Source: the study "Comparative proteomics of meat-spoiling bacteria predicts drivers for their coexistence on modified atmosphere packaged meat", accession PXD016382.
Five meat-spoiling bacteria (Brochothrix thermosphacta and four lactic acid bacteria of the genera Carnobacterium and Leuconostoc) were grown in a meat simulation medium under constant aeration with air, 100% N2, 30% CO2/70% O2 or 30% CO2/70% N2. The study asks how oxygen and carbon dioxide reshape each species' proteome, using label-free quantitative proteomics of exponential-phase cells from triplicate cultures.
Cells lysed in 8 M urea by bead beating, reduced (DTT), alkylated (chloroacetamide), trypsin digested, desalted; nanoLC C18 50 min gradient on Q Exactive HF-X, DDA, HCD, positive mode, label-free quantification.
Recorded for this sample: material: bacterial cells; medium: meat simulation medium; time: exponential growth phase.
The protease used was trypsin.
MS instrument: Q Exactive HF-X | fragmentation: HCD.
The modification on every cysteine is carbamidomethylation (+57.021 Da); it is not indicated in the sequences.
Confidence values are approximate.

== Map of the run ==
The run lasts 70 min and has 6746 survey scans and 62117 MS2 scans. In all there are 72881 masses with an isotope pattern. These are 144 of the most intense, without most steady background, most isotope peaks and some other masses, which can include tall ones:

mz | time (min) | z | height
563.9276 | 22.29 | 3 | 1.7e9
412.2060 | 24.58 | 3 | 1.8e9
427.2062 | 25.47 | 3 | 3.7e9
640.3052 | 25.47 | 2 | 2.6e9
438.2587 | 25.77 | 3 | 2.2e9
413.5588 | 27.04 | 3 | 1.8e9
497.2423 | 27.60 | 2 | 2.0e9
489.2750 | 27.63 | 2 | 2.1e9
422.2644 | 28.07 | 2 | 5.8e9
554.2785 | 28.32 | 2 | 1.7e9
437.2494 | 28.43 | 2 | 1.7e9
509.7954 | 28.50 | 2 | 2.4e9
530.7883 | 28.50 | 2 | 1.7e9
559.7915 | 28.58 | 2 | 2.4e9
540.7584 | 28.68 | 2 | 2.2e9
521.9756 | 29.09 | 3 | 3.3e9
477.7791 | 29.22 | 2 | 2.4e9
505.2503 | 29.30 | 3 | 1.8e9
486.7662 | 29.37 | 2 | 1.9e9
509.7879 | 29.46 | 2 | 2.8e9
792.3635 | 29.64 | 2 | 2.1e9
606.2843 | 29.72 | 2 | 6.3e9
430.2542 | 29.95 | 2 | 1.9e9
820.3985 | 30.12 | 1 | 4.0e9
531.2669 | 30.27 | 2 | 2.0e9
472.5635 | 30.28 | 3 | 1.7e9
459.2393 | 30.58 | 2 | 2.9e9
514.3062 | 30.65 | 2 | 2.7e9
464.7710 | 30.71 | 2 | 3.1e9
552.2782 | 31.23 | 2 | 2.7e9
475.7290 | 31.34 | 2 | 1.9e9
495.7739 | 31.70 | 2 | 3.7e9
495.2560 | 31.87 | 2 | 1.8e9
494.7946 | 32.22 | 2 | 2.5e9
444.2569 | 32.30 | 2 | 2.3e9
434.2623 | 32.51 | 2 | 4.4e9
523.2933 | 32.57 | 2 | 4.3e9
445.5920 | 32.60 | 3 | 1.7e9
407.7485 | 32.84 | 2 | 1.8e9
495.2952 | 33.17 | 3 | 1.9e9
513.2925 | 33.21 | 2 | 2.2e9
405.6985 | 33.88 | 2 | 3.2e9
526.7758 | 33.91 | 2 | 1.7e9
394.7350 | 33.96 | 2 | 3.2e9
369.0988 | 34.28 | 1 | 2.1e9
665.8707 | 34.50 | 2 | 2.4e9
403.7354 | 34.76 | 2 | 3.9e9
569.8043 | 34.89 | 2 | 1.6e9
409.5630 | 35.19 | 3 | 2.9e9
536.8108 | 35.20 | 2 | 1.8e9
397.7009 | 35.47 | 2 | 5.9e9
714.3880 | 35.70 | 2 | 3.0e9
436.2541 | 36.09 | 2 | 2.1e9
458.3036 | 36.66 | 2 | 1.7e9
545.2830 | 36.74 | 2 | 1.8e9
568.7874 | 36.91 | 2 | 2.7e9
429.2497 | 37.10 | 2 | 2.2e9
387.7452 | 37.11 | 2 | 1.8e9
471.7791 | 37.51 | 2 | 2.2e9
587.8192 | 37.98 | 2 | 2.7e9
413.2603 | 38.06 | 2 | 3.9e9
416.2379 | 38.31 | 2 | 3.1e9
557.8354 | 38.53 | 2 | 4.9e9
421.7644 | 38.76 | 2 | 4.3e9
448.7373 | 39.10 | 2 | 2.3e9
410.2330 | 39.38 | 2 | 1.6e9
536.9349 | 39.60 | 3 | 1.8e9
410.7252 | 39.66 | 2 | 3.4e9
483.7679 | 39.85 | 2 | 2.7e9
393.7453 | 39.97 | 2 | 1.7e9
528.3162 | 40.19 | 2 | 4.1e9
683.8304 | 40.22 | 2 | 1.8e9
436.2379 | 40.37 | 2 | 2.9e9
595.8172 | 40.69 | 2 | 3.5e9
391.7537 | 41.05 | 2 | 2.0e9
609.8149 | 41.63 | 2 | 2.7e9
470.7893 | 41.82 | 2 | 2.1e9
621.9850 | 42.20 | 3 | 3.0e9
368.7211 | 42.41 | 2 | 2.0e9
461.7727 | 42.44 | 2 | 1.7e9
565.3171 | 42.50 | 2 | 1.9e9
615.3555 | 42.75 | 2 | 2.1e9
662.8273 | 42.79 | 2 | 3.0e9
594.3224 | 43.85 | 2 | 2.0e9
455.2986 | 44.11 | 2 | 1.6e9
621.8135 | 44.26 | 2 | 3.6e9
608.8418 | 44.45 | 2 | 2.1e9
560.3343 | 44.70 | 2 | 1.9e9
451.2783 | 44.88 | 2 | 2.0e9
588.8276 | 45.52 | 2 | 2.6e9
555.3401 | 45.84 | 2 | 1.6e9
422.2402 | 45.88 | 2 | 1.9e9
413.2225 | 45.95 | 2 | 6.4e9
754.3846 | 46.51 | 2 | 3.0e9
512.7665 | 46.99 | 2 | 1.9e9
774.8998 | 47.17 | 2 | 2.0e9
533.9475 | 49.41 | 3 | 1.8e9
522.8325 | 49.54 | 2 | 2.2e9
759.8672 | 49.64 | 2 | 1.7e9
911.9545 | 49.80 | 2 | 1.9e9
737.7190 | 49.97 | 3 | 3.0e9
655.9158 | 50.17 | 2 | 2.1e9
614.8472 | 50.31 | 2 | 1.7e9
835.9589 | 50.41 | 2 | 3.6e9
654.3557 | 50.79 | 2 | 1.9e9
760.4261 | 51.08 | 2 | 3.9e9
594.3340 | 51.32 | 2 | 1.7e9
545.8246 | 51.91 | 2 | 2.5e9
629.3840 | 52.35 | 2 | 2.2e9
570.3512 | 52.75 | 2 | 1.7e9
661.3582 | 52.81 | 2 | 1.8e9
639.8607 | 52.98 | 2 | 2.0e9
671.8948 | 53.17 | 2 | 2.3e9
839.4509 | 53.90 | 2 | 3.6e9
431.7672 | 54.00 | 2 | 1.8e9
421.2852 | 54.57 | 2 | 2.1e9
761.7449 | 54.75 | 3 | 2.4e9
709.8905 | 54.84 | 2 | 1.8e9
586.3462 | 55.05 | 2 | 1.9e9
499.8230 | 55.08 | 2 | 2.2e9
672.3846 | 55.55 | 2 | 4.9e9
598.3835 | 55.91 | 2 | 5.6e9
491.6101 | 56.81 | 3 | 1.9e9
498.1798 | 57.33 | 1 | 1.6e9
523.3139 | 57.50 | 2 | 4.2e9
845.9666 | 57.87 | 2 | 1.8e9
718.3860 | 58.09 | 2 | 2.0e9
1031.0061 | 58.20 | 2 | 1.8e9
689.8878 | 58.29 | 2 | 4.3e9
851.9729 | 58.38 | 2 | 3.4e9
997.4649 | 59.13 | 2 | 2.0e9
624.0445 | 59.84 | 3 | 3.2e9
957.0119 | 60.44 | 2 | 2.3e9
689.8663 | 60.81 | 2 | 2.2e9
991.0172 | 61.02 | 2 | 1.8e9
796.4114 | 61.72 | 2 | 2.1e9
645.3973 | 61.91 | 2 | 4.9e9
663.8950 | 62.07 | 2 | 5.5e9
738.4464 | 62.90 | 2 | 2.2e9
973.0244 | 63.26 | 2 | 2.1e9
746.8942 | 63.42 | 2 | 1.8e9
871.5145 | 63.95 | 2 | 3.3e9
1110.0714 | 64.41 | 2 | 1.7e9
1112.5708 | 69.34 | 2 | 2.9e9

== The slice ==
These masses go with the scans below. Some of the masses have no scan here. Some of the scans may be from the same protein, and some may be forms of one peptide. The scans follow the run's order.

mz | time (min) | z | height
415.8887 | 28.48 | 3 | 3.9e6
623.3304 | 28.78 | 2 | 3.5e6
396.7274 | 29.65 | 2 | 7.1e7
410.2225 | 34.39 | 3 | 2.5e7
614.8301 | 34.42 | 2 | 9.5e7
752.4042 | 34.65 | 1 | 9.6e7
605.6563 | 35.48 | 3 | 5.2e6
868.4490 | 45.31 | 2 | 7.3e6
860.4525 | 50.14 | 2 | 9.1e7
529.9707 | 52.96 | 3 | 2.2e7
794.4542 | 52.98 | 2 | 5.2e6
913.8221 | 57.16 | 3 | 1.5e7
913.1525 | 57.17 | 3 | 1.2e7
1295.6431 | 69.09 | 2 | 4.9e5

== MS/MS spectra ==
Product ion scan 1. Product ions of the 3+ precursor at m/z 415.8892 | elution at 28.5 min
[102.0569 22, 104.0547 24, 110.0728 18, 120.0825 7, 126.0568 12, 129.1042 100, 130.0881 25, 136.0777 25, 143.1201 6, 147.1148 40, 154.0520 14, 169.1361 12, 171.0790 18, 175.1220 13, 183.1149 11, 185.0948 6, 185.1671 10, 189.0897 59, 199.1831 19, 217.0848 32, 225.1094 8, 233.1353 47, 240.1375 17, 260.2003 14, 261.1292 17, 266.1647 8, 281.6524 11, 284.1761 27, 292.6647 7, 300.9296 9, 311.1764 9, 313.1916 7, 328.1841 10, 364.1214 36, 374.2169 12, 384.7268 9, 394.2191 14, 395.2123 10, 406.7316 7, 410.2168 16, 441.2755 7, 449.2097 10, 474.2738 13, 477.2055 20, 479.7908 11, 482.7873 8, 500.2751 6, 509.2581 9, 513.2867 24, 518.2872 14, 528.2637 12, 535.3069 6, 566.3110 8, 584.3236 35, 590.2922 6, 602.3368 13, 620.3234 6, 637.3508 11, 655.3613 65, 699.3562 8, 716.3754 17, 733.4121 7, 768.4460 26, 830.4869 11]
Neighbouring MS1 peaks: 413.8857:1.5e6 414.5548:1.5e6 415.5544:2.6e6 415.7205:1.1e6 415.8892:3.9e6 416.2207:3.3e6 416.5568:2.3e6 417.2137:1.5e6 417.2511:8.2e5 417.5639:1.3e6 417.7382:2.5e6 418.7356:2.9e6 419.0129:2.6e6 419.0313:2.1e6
Interpretation: SEM[+15.9949]IIAATQHK picked at isotope +1 (very high)
Protein: Glycine--tRNA ligase beta subunit (glyS, A0A7Z8G3R4)
Assigned peaks: y1-H2O+ = 129.1042; y6+ = 655.3613; a2+ = 189.0897; int. M[+15.9949]I-CO = 233.1353; y1+ = 147.1148; b3+ = 364.1214; y5+ = 584.3236; b2+ = 217.0848; y2+ = 284.1761; y7+ = 768.4460; y1-NH3+ = 130.0881; y4+ = 513.2867; imm(M) = 104.0547; imm(E) = 102.0569; b4+ = 477.2055; imm(H) = 110.0728; int. M[+15.9949]I = 261.1292; precursor-CH4SO+++ = 394.2191; int. M[+15.9949]II = 374.2169; y6-H2O+ = 637.3508; a4+ = 449.2097; y6++ = 328.1841; y3-NH3+ = 395.2123; y7++ = 384.7268; y5-H2O+ = 566.3110; y2-H2O+ = 266.1647; y5++ = 292.6647; b5+ = 590.2922

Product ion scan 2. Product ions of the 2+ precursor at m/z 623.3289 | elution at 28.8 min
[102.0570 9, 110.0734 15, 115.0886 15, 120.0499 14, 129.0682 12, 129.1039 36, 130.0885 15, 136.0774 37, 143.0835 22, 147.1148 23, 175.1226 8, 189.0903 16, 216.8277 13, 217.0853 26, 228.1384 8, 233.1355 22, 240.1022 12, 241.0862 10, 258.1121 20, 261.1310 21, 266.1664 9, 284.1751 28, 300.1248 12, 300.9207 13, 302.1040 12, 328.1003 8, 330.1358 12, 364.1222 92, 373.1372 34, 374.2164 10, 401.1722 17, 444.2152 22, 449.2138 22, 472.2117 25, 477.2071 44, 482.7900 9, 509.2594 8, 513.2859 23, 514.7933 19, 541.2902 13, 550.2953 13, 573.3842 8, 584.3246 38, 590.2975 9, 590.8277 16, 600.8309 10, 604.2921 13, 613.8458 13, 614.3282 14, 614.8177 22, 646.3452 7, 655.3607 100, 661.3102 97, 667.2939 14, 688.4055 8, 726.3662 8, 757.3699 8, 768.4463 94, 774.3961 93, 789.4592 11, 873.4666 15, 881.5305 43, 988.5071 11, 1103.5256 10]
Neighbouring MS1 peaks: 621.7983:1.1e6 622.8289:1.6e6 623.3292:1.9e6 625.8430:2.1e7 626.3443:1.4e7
Interpretation: SEM[+15.9949]IIAATQHK picked at isotope +1 (very high)
Protein: Glycine--tRNA ligase beta subunit (glyS, A0A7Z8G3R4)
Assigned peaks: y6+ = 655.3607; y7+ = 768.4463; b3+ = 364.1222; b4+ = 477.2071; y8+ = 881.5305; y5+ = 584.3246; y1-H2O+ = 129.1039; y2+ = 284.1751; b2+ = 217.0853; y1+ = 147.1148; y4+ = 513.2859; int. M[+15.9949]I-CO = 233.1355; a4+ = 449.2138; int. AA = 143.0835; int. M[+15.9949]I = 261.1310; y9++ = 514.7933; precursor-CH4SO++ = 590.8277; a2+ = 189.0903; imm(H) = 110.0734; y1-NH3+ = 130.0885; int. AA-CO = 115.0886; b3-CH4SO+ = 300.1248; int. M[+15.9949]II = 374.2164; imm(E) = 102.0570; b5+ = 590.2975; y9-CH4SO++ = 482.7900; y2-H2O+ = 266.1664

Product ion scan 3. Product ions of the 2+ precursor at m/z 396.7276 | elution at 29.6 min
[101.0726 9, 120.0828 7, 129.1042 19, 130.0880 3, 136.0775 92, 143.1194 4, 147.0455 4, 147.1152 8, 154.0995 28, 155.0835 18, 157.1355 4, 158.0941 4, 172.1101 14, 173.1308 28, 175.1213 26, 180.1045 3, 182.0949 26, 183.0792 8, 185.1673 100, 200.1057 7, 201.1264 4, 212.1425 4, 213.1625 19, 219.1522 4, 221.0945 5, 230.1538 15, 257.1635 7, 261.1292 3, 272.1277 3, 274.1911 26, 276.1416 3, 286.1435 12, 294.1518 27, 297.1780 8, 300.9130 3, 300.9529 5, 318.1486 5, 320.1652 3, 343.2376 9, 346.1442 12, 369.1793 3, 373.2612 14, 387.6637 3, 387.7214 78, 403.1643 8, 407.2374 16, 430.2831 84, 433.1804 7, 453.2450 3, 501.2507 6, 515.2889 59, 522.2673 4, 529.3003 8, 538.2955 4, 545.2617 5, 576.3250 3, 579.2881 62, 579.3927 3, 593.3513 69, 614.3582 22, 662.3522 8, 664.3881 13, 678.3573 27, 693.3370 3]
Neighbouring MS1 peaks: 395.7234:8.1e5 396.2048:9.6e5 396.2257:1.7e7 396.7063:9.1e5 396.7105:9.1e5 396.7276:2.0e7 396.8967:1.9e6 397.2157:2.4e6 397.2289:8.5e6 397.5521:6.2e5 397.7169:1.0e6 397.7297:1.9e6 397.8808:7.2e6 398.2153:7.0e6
Interpretation: QAYGVVR (very high)
Protein: Glycine--tRNA ligase beta subunit (glyS, A0A7Z8G3R4)
Assigned peaks: imm(Y) = 136.0775; y4+ = 430.2831; precursor-H2O++ = 387.7214; y5+ = 593.3513; b2-H2O+ = 182.0949; y1+ = 175.1213; y2+ = 274.1911; a2+ = 172.1101; y3+ = 373.2612; y6+ = 664.3881; b3-NH3+ = 346.1442; a1+ = 101.0726; y5++ = 297.1780; b2-NH3+ = 183.0792; b4-NH3+ = 403.1643; y2-NH3+ = 257.1635; b2+ = 200.1057; b5-H2O+ = 501.2507; int. YG = 221.0945; y1-NH3+ = 158.0941; int. YGV = 320.1652; y5-NH3+ = 576.3250

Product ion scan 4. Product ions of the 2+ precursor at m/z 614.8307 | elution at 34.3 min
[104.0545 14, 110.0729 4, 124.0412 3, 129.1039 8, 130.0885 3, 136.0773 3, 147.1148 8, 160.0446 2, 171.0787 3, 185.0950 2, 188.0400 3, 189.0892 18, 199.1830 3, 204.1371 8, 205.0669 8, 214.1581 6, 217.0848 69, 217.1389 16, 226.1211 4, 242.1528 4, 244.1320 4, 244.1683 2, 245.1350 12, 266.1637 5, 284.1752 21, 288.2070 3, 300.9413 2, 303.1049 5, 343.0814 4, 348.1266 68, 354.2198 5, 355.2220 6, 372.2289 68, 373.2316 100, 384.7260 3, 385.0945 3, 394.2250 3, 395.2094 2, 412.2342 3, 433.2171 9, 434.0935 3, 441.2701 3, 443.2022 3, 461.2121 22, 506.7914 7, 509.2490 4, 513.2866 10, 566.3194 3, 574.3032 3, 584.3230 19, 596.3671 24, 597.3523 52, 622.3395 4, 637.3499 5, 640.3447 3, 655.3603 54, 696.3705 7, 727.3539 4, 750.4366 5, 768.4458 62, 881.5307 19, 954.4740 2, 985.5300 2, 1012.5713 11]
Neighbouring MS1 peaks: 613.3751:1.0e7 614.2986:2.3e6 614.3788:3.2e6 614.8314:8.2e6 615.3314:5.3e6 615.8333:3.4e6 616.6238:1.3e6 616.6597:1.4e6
Interpretation: SEMIIAATQHK (very high)
Protein: Glycine--tRNA ligase beta subunit (glyS, A0A7Z8G3R4)
Assigned peaks: b2+ = 217.0848; b3+ = 348.1266; y7+ = 768.4458; y6+ = 655.3603; b4+ = 461.2121; y2+ = 284.1752; y5+ = 584.3230; y8+ = 881.5307; a2+ = 189.0892; int. MI-CO = 217.1389; imm(M) = 104.0545; int. MI = 245.1350; y9+ = 1012.5713; y4+ = 513.2866; a4+ = 433.2171; y1-H2O+ = 129.1039; y1+ = 147.1148; y9++ = 506.7914; y2-H2O+ = 266.1637; y6-H2O+ = 637.3499; y7-H2O+ = 750.4366; imm(H) = 110.0729; int. AAT-H2O = 226.1211; int. AAT = 244.1320; y3+ = 412.2342; y7++ = 384.7260; y3-H2O+ = 394.2250; y1-NH3+ = 130.0885; y8++ = 441.2701; b4-H2O+ = 443.2022; b5+ = 574.3032; y3-NH3+ = 395.2094

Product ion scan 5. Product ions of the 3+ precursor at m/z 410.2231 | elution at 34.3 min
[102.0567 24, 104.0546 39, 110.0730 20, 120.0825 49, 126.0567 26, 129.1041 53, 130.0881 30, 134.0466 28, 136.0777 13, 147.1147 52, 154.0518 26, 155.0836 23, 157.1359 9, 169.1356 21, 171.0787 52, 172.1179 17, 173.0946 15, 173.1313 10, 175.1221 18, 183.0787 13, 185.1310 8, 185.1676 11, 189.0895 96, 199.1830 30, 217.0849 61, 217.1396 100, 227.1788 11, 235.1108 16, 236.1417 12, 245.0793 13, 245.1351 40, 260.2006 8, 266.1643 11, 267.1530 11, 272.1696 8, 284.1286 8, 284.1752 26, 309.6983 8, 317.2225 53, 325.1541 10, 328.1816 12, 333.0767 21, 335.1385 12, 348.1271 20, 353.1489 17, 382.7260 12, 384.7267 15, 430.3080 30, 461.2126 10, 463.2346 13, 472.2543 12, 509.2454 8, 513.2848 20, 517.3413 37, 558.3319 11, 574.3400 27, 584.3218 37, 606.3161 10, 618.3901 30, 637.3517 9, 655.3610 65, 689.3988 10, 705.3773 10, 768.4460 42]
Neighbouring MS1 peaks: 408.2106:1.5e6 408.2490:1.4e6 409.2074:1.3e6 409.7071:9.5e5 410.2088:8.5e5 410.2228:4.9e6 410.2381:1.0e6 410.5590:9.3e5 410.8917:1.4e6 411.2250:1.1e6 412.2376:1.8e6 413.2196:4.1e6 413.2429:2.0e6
The same neutral mass as scan 4, at another charge and at about the same time. The peaks in common include scan 4's b4+, y1+, y2+, y4+, y5+, y6+, y7+ and y7++.
Interpretation: SEMIIAATQHK (very high)
Protein: Glycine--tRNA ligase beta subunit (glyS, A0A7Z8G3R4)
Assigned peaks: a2+ = 189.0895; y6+ = 655.3610; b2+ = 217.0849; y1-H2O+ = 129.1041; y1+ = 147.1147; y7+ = 768.4460; imm(M) = 104.0546; y5+ = 584.3218; y1-NH3+ = 130.0881; y2+ = 284.1752; imm(E) = 102.0567; y4+ = 513.2848; b3+ = 348.1271; imm(H) = 110.0730; y7++ = 384.7267; y6++ = 328.1816; y2-H2O+ = 266.1643; b4+ = 461.2126; y6-H2O+ = 637.3517

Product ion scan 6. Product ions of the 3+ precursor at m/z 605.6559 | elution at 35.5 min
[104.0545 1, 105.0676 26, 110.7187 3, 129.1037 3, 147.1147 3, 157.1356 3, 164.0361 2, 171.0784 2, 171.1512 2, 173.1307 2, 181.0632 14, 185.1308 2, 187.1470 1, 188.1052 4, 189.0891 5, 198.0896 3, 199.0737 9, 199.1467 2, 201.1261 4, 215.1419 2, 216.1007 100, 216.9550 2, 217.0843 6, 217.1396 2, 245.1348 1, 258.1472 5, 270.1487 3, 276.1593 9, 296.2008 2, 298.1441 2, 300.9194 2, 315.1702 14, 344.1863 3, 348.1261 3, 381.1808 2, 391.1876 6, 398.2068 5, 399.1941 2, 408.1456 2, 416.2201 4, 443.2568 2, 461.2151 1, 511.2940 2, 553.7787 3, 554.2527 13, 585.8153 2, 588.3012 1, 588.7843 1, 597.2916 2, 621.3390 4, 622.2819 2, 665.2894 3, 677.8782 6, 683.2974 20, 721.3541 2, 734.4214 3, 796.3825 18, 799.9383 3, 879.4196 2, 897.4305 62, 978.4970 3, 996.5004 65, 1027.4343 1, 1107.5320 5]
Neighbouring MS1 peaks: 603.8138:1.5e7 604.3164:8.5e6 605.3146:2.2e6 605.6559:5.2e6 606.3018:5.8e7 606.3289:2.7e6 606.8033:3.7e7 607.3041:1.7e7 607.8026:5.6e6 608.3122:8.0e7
Against scan 5, the neutral mass is about 586.30 Da heavier. Shared peaks include scan 5's b2+, b3+, b4+ and y1+. Moved by the same mass, divided by the ion's charge: scan 5's y6++ to 621.3390 (y11++ here), y7++ to 677.8782 (y12++ here).
Interpretation: SEMIIAATQHKEELSK (high)
Protein: Glycine--tRNA ligase beta subunit (glyS, A0A7Z8G3R4)
Assigned peaks: b2-H2O+ = 199.0737; b2+ = 217.0843; y12++ = 677.8782; a2+ = 189.0891; y11++ = 621.3390; y14++ = 799.9383; b3+ = 348.1261; y1-H2O+ = 129.1037; y13++ = 734.4214; y1+ = 147.1147; y10++ = 585.8153; imm(M) = 104.0545; b4+ = 461.2151; y5-NH3+ = 588.3012
Further peaks fit a co-eluting peptide: SQVTIEYDEK/2 at m/z 606.30, with b2+ = 216.1007; y2+ = 276.1593; b3+ = 315.1702; y3+ = 391.1876; b4+ = 416.2201; y4+ = 554.2527; y5+ = 683.2974; y6+ = 796.3825; y7+ = 897.4305; y8+ = 996.5004

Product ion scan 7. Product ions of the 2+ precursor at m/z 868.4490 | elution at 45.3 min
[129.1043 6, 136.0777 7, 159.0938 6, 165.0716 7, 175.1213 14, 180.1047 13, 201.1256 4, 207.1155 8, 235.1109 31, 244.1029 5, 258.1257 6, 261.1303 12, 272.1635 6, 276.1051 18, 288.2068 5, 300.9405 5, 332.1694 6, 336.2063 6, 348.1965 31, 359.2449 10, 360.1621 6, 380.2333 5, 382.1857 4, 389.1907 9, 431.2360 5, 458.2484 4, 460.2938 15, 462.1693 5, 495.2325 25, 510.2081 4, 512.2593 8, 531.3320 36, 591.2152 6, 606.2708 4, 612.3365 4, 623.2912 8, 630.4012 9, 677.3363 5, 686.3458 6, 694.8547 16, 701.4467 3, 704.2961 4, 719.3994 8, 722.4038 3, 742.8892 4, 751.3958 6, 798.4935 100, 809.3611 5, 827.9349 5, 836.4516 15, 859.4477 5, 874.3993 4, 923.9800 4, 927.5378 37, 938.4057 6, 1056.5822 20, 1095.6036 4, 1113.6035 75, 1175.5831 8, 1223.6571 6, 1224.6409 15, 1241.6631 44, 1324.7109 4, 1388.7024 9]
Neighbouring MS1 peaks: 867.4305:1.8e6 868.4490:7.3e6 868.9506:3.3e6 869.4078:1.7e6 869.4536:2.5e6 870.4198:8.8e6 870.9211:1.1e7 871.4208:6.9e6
Interpretation: YALM[+15.9949]QGEEPAVATAIR (very high)
Protein: Glycine--tRNA ligase beta subunit (glyS, A0A7Z8G3R4)
Assigned peaks: y8+ = 798.4935; y11+ = 1113.6035; y12+ = 1241.6631; y9+ = 927.5378; y5+ = 531.3320; b3+ = 348.1965; b2+ = 235.1109; b4+ = 495.2325; y10+ = 1056.5822; int. M[+15.9949]Q = 276.1051; y13++ = 694.8547; precursor-CH4SO++ = 836.4516; y12-NH3+ = 1224.6409; y4+ = 460.2938; y1+ = 175.1213; int. LM[+15.9949] = 261.1303; y3+ = 359.2449; int. LM[+15.9949]Q = 389.1907; y13+ = 1388.7024; y6+ = 630.4012; b5+ = 623.2912; y14-CH4SO++ = 719.3994; a2+ = 207.1155; imm(Y) = 136.0777; y12-H2O+ = 1223.6571; y14++ = 751.3958; int. ALM[+15.9949] = 332.1694; y13-NH3++ = 686.3458; b8+ = 938.4057; int. VAT = 272.1635; y2+ = 288.2068; int. M[+15.9949]QGE = 462.1693; b7+ = 809.3611; b4-CH4SO+ = 431.2360; precursor-H2O++ = 859.4477; y12-H2O++ = 612.3365; y13-CH4SO+ = 1324.7109; y14-NH3++ = 742.8892; b8-CH4SO+ = 874.3993; y11-H2O+ = 1095.6036; b5-NH3+ = 606.2708; y7+ = 701.4467

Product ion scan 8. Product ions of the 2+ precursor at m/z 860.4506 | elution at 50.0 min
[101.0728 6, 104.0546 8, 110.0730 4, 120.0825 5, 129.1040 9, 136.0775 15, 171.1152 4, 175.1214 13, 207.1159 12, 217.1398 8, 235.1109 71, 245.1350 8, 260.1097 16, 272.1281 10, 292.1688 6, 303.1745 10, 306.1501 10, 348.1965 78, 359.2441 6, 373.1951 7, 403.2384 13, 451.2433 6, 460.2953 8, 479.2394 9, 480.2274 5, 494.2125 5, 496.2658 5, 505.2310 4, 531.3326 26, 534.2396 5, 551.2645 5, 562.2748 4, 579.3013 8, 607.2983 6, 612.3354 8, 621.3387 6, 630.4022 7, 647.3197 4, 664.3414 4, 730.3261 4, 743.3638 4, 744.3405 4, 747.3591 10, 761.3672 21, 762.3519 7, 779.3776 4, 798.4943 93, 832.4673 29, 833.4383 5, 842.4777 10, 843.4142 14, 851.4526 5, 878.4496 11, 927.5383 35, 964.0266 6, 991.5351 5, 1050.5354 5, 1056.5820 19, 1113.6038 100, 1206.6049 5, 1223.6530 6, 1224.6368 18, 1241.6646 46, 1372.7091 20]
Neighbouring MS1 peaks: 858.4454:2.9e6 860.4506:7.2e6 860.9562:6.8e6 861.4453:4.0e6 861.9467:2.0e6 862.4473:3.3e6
Against scan 7, the neutral mass is about 16.00 Da lighter. The peaks in common include that scan's y4+, y5+, y6+, y8+, y9+, y10+, y11+ and y12+. Shifted by that mass: that scan's b4+ to 479.2394, b5+ to 607.2983, y13+ to 1372.7091.
Interpretation: YALMQGEEPAVATAIR (very high)
Protein: Glycine--tRNA ligase beta subunit (glyS, A0A7Z8G3R4)
Assigned peaks: y11+ = 1113.6038; y8+ = 798.4943; b3+ = 348.1965; b2+ = 235.1109; y12+ = 1241.6646; y9+ = 927.5383; y5+ = 531.3326; y13+ = 1372.7091; y10+ = 1056.5820; y12-NH3+ = 1224.6368; int. MQ = 260.1097; imm(Y) = 136.0775; y1+ = 175.1214; a2+ = 207.1159; b4+ = 479.2394; int. LM-CO = 217.1398; y4+ = 460.2953; int. LM = 245.1350; a5+ = 579.3013; y12-H2O++ = 612.3354; imm(M) = 104.0546; int. LMQ = 373.1951; y6+ = 630.4022; b5+ = 607.2983; y12-H2O+ = 1223.6530; y12++ = 621.3387; y3+ = 359.2441; a4+ = 451.2433; imm(Q) = 101.0728; precursor-H2O++ = 851.4526; int. AV = 171.1152

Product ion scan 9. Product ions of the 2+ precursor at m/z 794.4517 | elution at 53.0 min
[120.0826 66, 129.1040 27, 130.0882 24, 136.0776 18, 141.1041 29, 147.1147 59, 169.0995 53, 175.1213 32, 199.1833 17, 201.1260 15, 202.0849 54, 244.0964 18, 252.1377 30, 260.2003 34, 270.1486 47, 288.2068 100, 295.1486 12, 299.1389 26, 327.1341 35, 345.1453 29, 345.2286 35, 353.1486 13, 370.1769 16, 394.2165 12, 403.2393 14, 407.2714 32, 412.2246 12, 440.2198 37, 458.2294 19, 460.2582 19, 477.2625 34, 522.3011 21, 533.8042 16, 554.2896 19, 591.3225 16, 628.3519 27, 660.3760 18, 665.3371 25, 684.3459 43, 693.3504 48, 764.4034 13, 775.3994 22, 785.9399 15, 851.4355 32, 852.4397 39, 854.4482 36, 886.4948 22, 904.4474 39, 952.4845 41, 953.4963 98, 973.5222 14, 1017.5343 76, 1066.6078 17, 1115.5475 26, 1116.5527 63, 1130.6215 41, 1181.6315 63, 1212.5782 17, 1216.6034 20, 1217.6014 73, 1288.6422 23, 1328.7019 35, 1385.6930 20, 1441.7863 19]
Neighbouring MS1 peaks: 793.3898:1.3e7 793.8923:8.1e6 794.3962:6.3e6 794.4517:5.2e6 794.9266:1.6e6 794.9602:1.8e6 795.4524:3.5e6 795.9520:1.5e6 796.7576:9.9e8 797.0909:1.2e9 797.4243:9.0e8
Interpretation: RLAESAPEVIDFIK (very high)
Protein: Glycine--tRNA ligase beta subunit (glyS, A0A7Z8G3R4)
Assigned peaks: imm(F) = 120.0826; b11+ = 1181.6315; y1+ = 147.1147; b8+ = 854.4482; b12+ = 1328.7019; y2+ = 260.2003; b9++ = 477.2625; y3+ = 407.2714; y1-H2O+ = 129.1040; b6+ = 628.3519; y1-NH3+ = 130.0882; y4+ = 522.3011; int. PEVID = 554.2896; b13+ = 1441.7863; b10+ = 1066.6078; b11++ = 591.3225; b10++ = 533.8042; precursor-NH3++ = 785.9399
Further peaks fit a co-eluting peptide: SNPATYTSVFDDIR/2 at m/z 793.39, with y1+ = 175.1213; b2+ = 202.0849; y2+ = 288.2068; b3+ = 299.1389; b4+ = 370.1769; y5+ = 665.3371; y6+ = 764.4034; y7+ = 851.4355; y8+ = 952.4845; y9+ = 1115.5475; y10+ = 1216.6034

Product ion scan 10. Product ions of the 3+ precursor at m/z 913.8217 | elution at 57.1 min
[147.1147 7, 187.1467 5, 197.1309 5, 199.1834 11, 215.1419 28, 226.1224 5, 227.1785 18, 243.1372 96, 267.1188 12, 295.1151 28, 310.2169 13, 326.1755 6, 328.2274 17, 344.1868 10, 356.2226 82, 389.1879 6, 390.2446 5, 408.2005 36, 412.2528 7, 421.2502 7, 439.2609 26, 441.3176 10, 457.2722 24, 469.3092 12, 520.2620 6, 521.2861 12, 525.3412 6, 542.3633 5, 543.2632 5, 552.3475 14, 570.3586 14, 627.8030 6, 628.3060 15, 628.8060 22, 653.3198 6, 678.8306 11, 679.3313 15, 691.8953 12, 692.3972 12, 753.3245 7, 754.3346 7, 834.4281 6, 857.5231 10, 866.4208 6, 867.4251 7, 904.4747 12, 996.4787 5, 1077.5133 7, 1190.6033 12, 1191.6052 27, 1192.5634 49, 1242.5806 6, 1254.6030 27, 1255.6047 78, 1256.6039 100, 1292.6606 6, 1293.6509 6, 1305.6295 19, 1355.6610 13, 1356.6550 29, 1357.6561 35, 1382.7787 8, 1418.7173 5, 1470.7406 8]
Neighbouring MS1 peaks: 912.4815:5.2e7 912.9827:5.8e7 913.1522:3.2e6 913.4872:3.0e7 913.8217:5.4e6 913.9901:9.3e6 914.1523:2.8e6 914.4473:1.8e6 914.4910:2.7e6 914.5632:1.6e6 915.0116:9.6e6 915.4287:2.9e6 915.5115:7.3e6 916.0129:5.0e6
Interpretation: EHYLPISSEGELPQSNVGAVLAIADK picked at isotope +2 (very low)
Protein: Glycine--tRNA ligase beta subunit (glyS, A0A7Z8G3R4), if the peptide is right
Assigned peaks: b12+ 2nd isotope = 1357.6561; b12+ isotope = 1356.6550; b12+ = 1355.6610; y14++ isotope = 692.3972; y14++ = 691.8953; y9+ = 857.5231; y14+ = 1382.7787; y1+ = 147.1147; b11+ = 1242.5806; b4+ = 543.2632; b19-NH3++ = 996.4787

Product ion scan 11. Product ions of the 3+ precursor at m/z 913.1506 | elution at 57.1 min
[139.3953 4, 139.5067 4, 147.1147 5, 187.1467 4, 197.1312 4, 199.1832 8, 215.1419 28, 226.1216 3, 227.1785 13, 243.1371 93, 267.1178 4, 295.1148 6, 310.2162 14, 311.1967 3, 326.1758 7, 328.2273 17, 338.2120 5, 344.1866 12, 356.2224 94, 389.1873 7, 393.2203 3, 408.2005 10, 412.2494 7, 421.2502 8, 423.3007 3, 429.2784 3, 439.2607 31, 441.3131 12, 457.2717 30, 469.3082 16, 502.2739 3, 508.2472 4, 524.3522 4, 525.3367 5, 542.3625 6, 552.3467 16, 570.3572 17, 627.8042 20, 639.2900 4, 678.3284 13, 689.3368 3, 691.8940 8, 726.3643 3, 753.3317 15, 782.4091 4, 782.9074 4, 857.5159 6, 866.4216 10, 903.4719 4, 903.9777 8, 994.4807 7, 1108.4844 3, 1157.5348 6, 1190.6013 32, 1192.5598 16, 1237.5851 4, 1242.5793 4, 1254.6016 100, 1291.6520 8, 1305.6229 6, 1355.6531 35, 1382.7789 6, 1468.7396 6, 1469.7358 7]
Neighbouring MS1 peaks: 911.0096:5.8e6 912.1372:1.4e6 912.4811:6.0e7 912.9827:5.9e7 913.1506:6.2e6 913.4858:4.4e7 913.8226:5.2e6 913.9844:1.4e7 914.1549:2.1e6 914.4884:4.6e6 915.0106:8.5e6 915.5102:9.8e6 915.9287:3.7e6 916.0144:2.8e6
Interpretation: EHYLPISSEGELPQSNVGAVLAIADK (low)
Protein: Glycine--tRNA ligase beta subunit (glyS, A0A7Z8G3R4), if the peptide is right
Assigned peaks: y7-H2O++ = 356.2224; b12+ = 1355.6531; b12++ = 678.3284; y14++ = 691.8940; y9+ = 857.5159; y14+ = 1382.7789; y1+ = 147.1147; b11+ = 1242.5793
Further peaks fit a co-eluting peptide: IELLTPYQINMDM[+15.9949]VK/2 at m/z 912.48, with b2+ = 243.1371; y3+ = 393.2203; b4+ = 469.3082; y4+ = 508.2472; b5+ = 570.3572; y5+ = 639.2900; y6+ = 753.3317; y7+ = 866.4216; y8+ = 994.4807; y10+ = 1254.6016; y12+ = 1468.7396

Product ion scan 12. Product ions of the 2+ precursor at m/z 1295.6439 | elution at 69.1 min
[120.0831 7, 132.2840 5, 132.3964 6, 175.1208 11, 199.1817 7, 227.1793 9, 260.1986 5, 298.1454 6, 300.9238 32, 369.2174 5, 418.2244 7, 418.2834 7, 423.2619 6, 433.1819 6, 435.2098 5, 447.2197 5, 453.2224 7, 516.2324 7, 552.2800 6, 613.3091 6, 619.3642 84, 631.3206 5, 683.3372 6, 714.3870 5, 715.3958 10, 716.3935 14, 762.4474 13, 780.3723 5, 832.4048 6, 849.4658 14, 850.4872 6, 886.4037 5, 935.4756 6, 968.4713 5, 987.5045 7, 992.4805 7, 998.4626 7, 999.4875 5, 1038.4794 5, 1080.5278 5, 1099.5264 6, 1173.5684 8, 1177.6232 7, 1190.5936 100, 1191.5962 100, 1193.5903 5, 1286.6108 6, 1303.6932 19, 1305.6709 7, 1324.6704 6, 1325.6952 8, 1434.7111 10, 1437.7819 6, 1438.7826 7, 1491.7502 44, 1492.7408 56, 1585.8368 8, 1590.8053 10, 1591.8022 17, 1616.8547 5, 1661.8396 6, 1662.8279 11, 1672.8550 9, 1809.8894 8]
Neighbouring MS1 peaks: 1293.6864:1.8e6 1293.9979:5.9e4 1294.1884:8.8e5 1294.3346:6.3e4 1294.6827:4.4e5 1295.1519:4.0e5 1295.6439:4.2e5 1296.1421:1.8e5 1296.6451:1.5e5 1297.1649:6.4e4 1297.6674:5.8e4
Interpretation: LDSVMSFFAVGMIPTGSNDPYALR picked at isotope +2 (high)
Protein: Glycine--tRNA ligase beta subunit (glyS, A0A7Z8G3R4)
Assigned peaks: y11+ = 1190.5936; y11+ isotope = 1191.5962; y5+ = 619.3642; y14+ isotope = 1492.7408; y14+ = 1491.7502; y12+ = 1303.6932; y15+ isotope = 1591.8022; y6-H2O+ = 716.3935; y1+ = 175.1208; y13+ = 1434.7111; y15+ = 1590.8053; y11-NH3+ = 1173.5684; y9+ = 992.4805; imm(F) = 120.0831; b9+ = 998.4626; b3-H2O+ = 298.1454; int. DSVM = 433.1819; y8+ = 935.4756; y16+ = 1661.8396; b7+ = 780.3723; int. IPTG = 369.2174

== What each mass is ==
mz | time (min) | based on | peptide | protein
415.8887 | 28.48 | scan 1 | SEM[+15.9949]IIAATQHK picked at isotope +1 | glyS
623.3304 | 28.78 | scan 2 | SEM[+15.9949]IIAATQHK picked at isotope +1 | glyS
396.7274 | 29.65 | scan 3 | QAYGVVR | glyS
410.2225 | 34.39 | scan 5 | SEMIIAATQHK | glyS
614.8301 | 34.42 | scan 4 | SEMIIAATQHK | glyS
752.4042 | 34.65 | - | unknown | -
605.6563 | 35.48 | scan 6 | SEMIIAATQHKEELSK | glyS
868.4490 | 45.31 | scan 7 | YALM[+15.9949]QGEEPAVATAIR | glyS
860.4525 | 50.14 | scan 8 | YALMQGEEPAVATAIR | glyS
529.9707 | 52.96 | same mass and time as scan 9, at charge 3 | RLAESAPEVIDFIK | glyS
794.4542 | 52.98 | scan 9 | RLAESAPEVIDFIK | glyS
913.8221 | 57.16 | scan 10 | EHYLPISSEGELPQSNVGAVLAIADK picked at isotope +2 (only a guess) | glyS, if the peptide is right
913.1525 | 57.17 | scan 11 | EHYLPISSEGELPQSNVGAVLAIADK (uncertain) | glyS, if the peptide is right
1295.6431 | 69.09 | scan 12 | LDSVMSFFAVGMIPTGSNDPYALR picked at isotope +2 | glyS

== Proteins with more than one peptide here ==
- Scans 1, 2, 3, 4, 5, 6, 7, 8, 9 and 12: 6 peptides of Glycine--tRNA ligase beta subunit (glyS, A0A7Z8G3R4). These scans cover residues 415-430, 457-480, 482-488 and 504-533 of its 694 residues. Scans 10 and 11 may belong here too.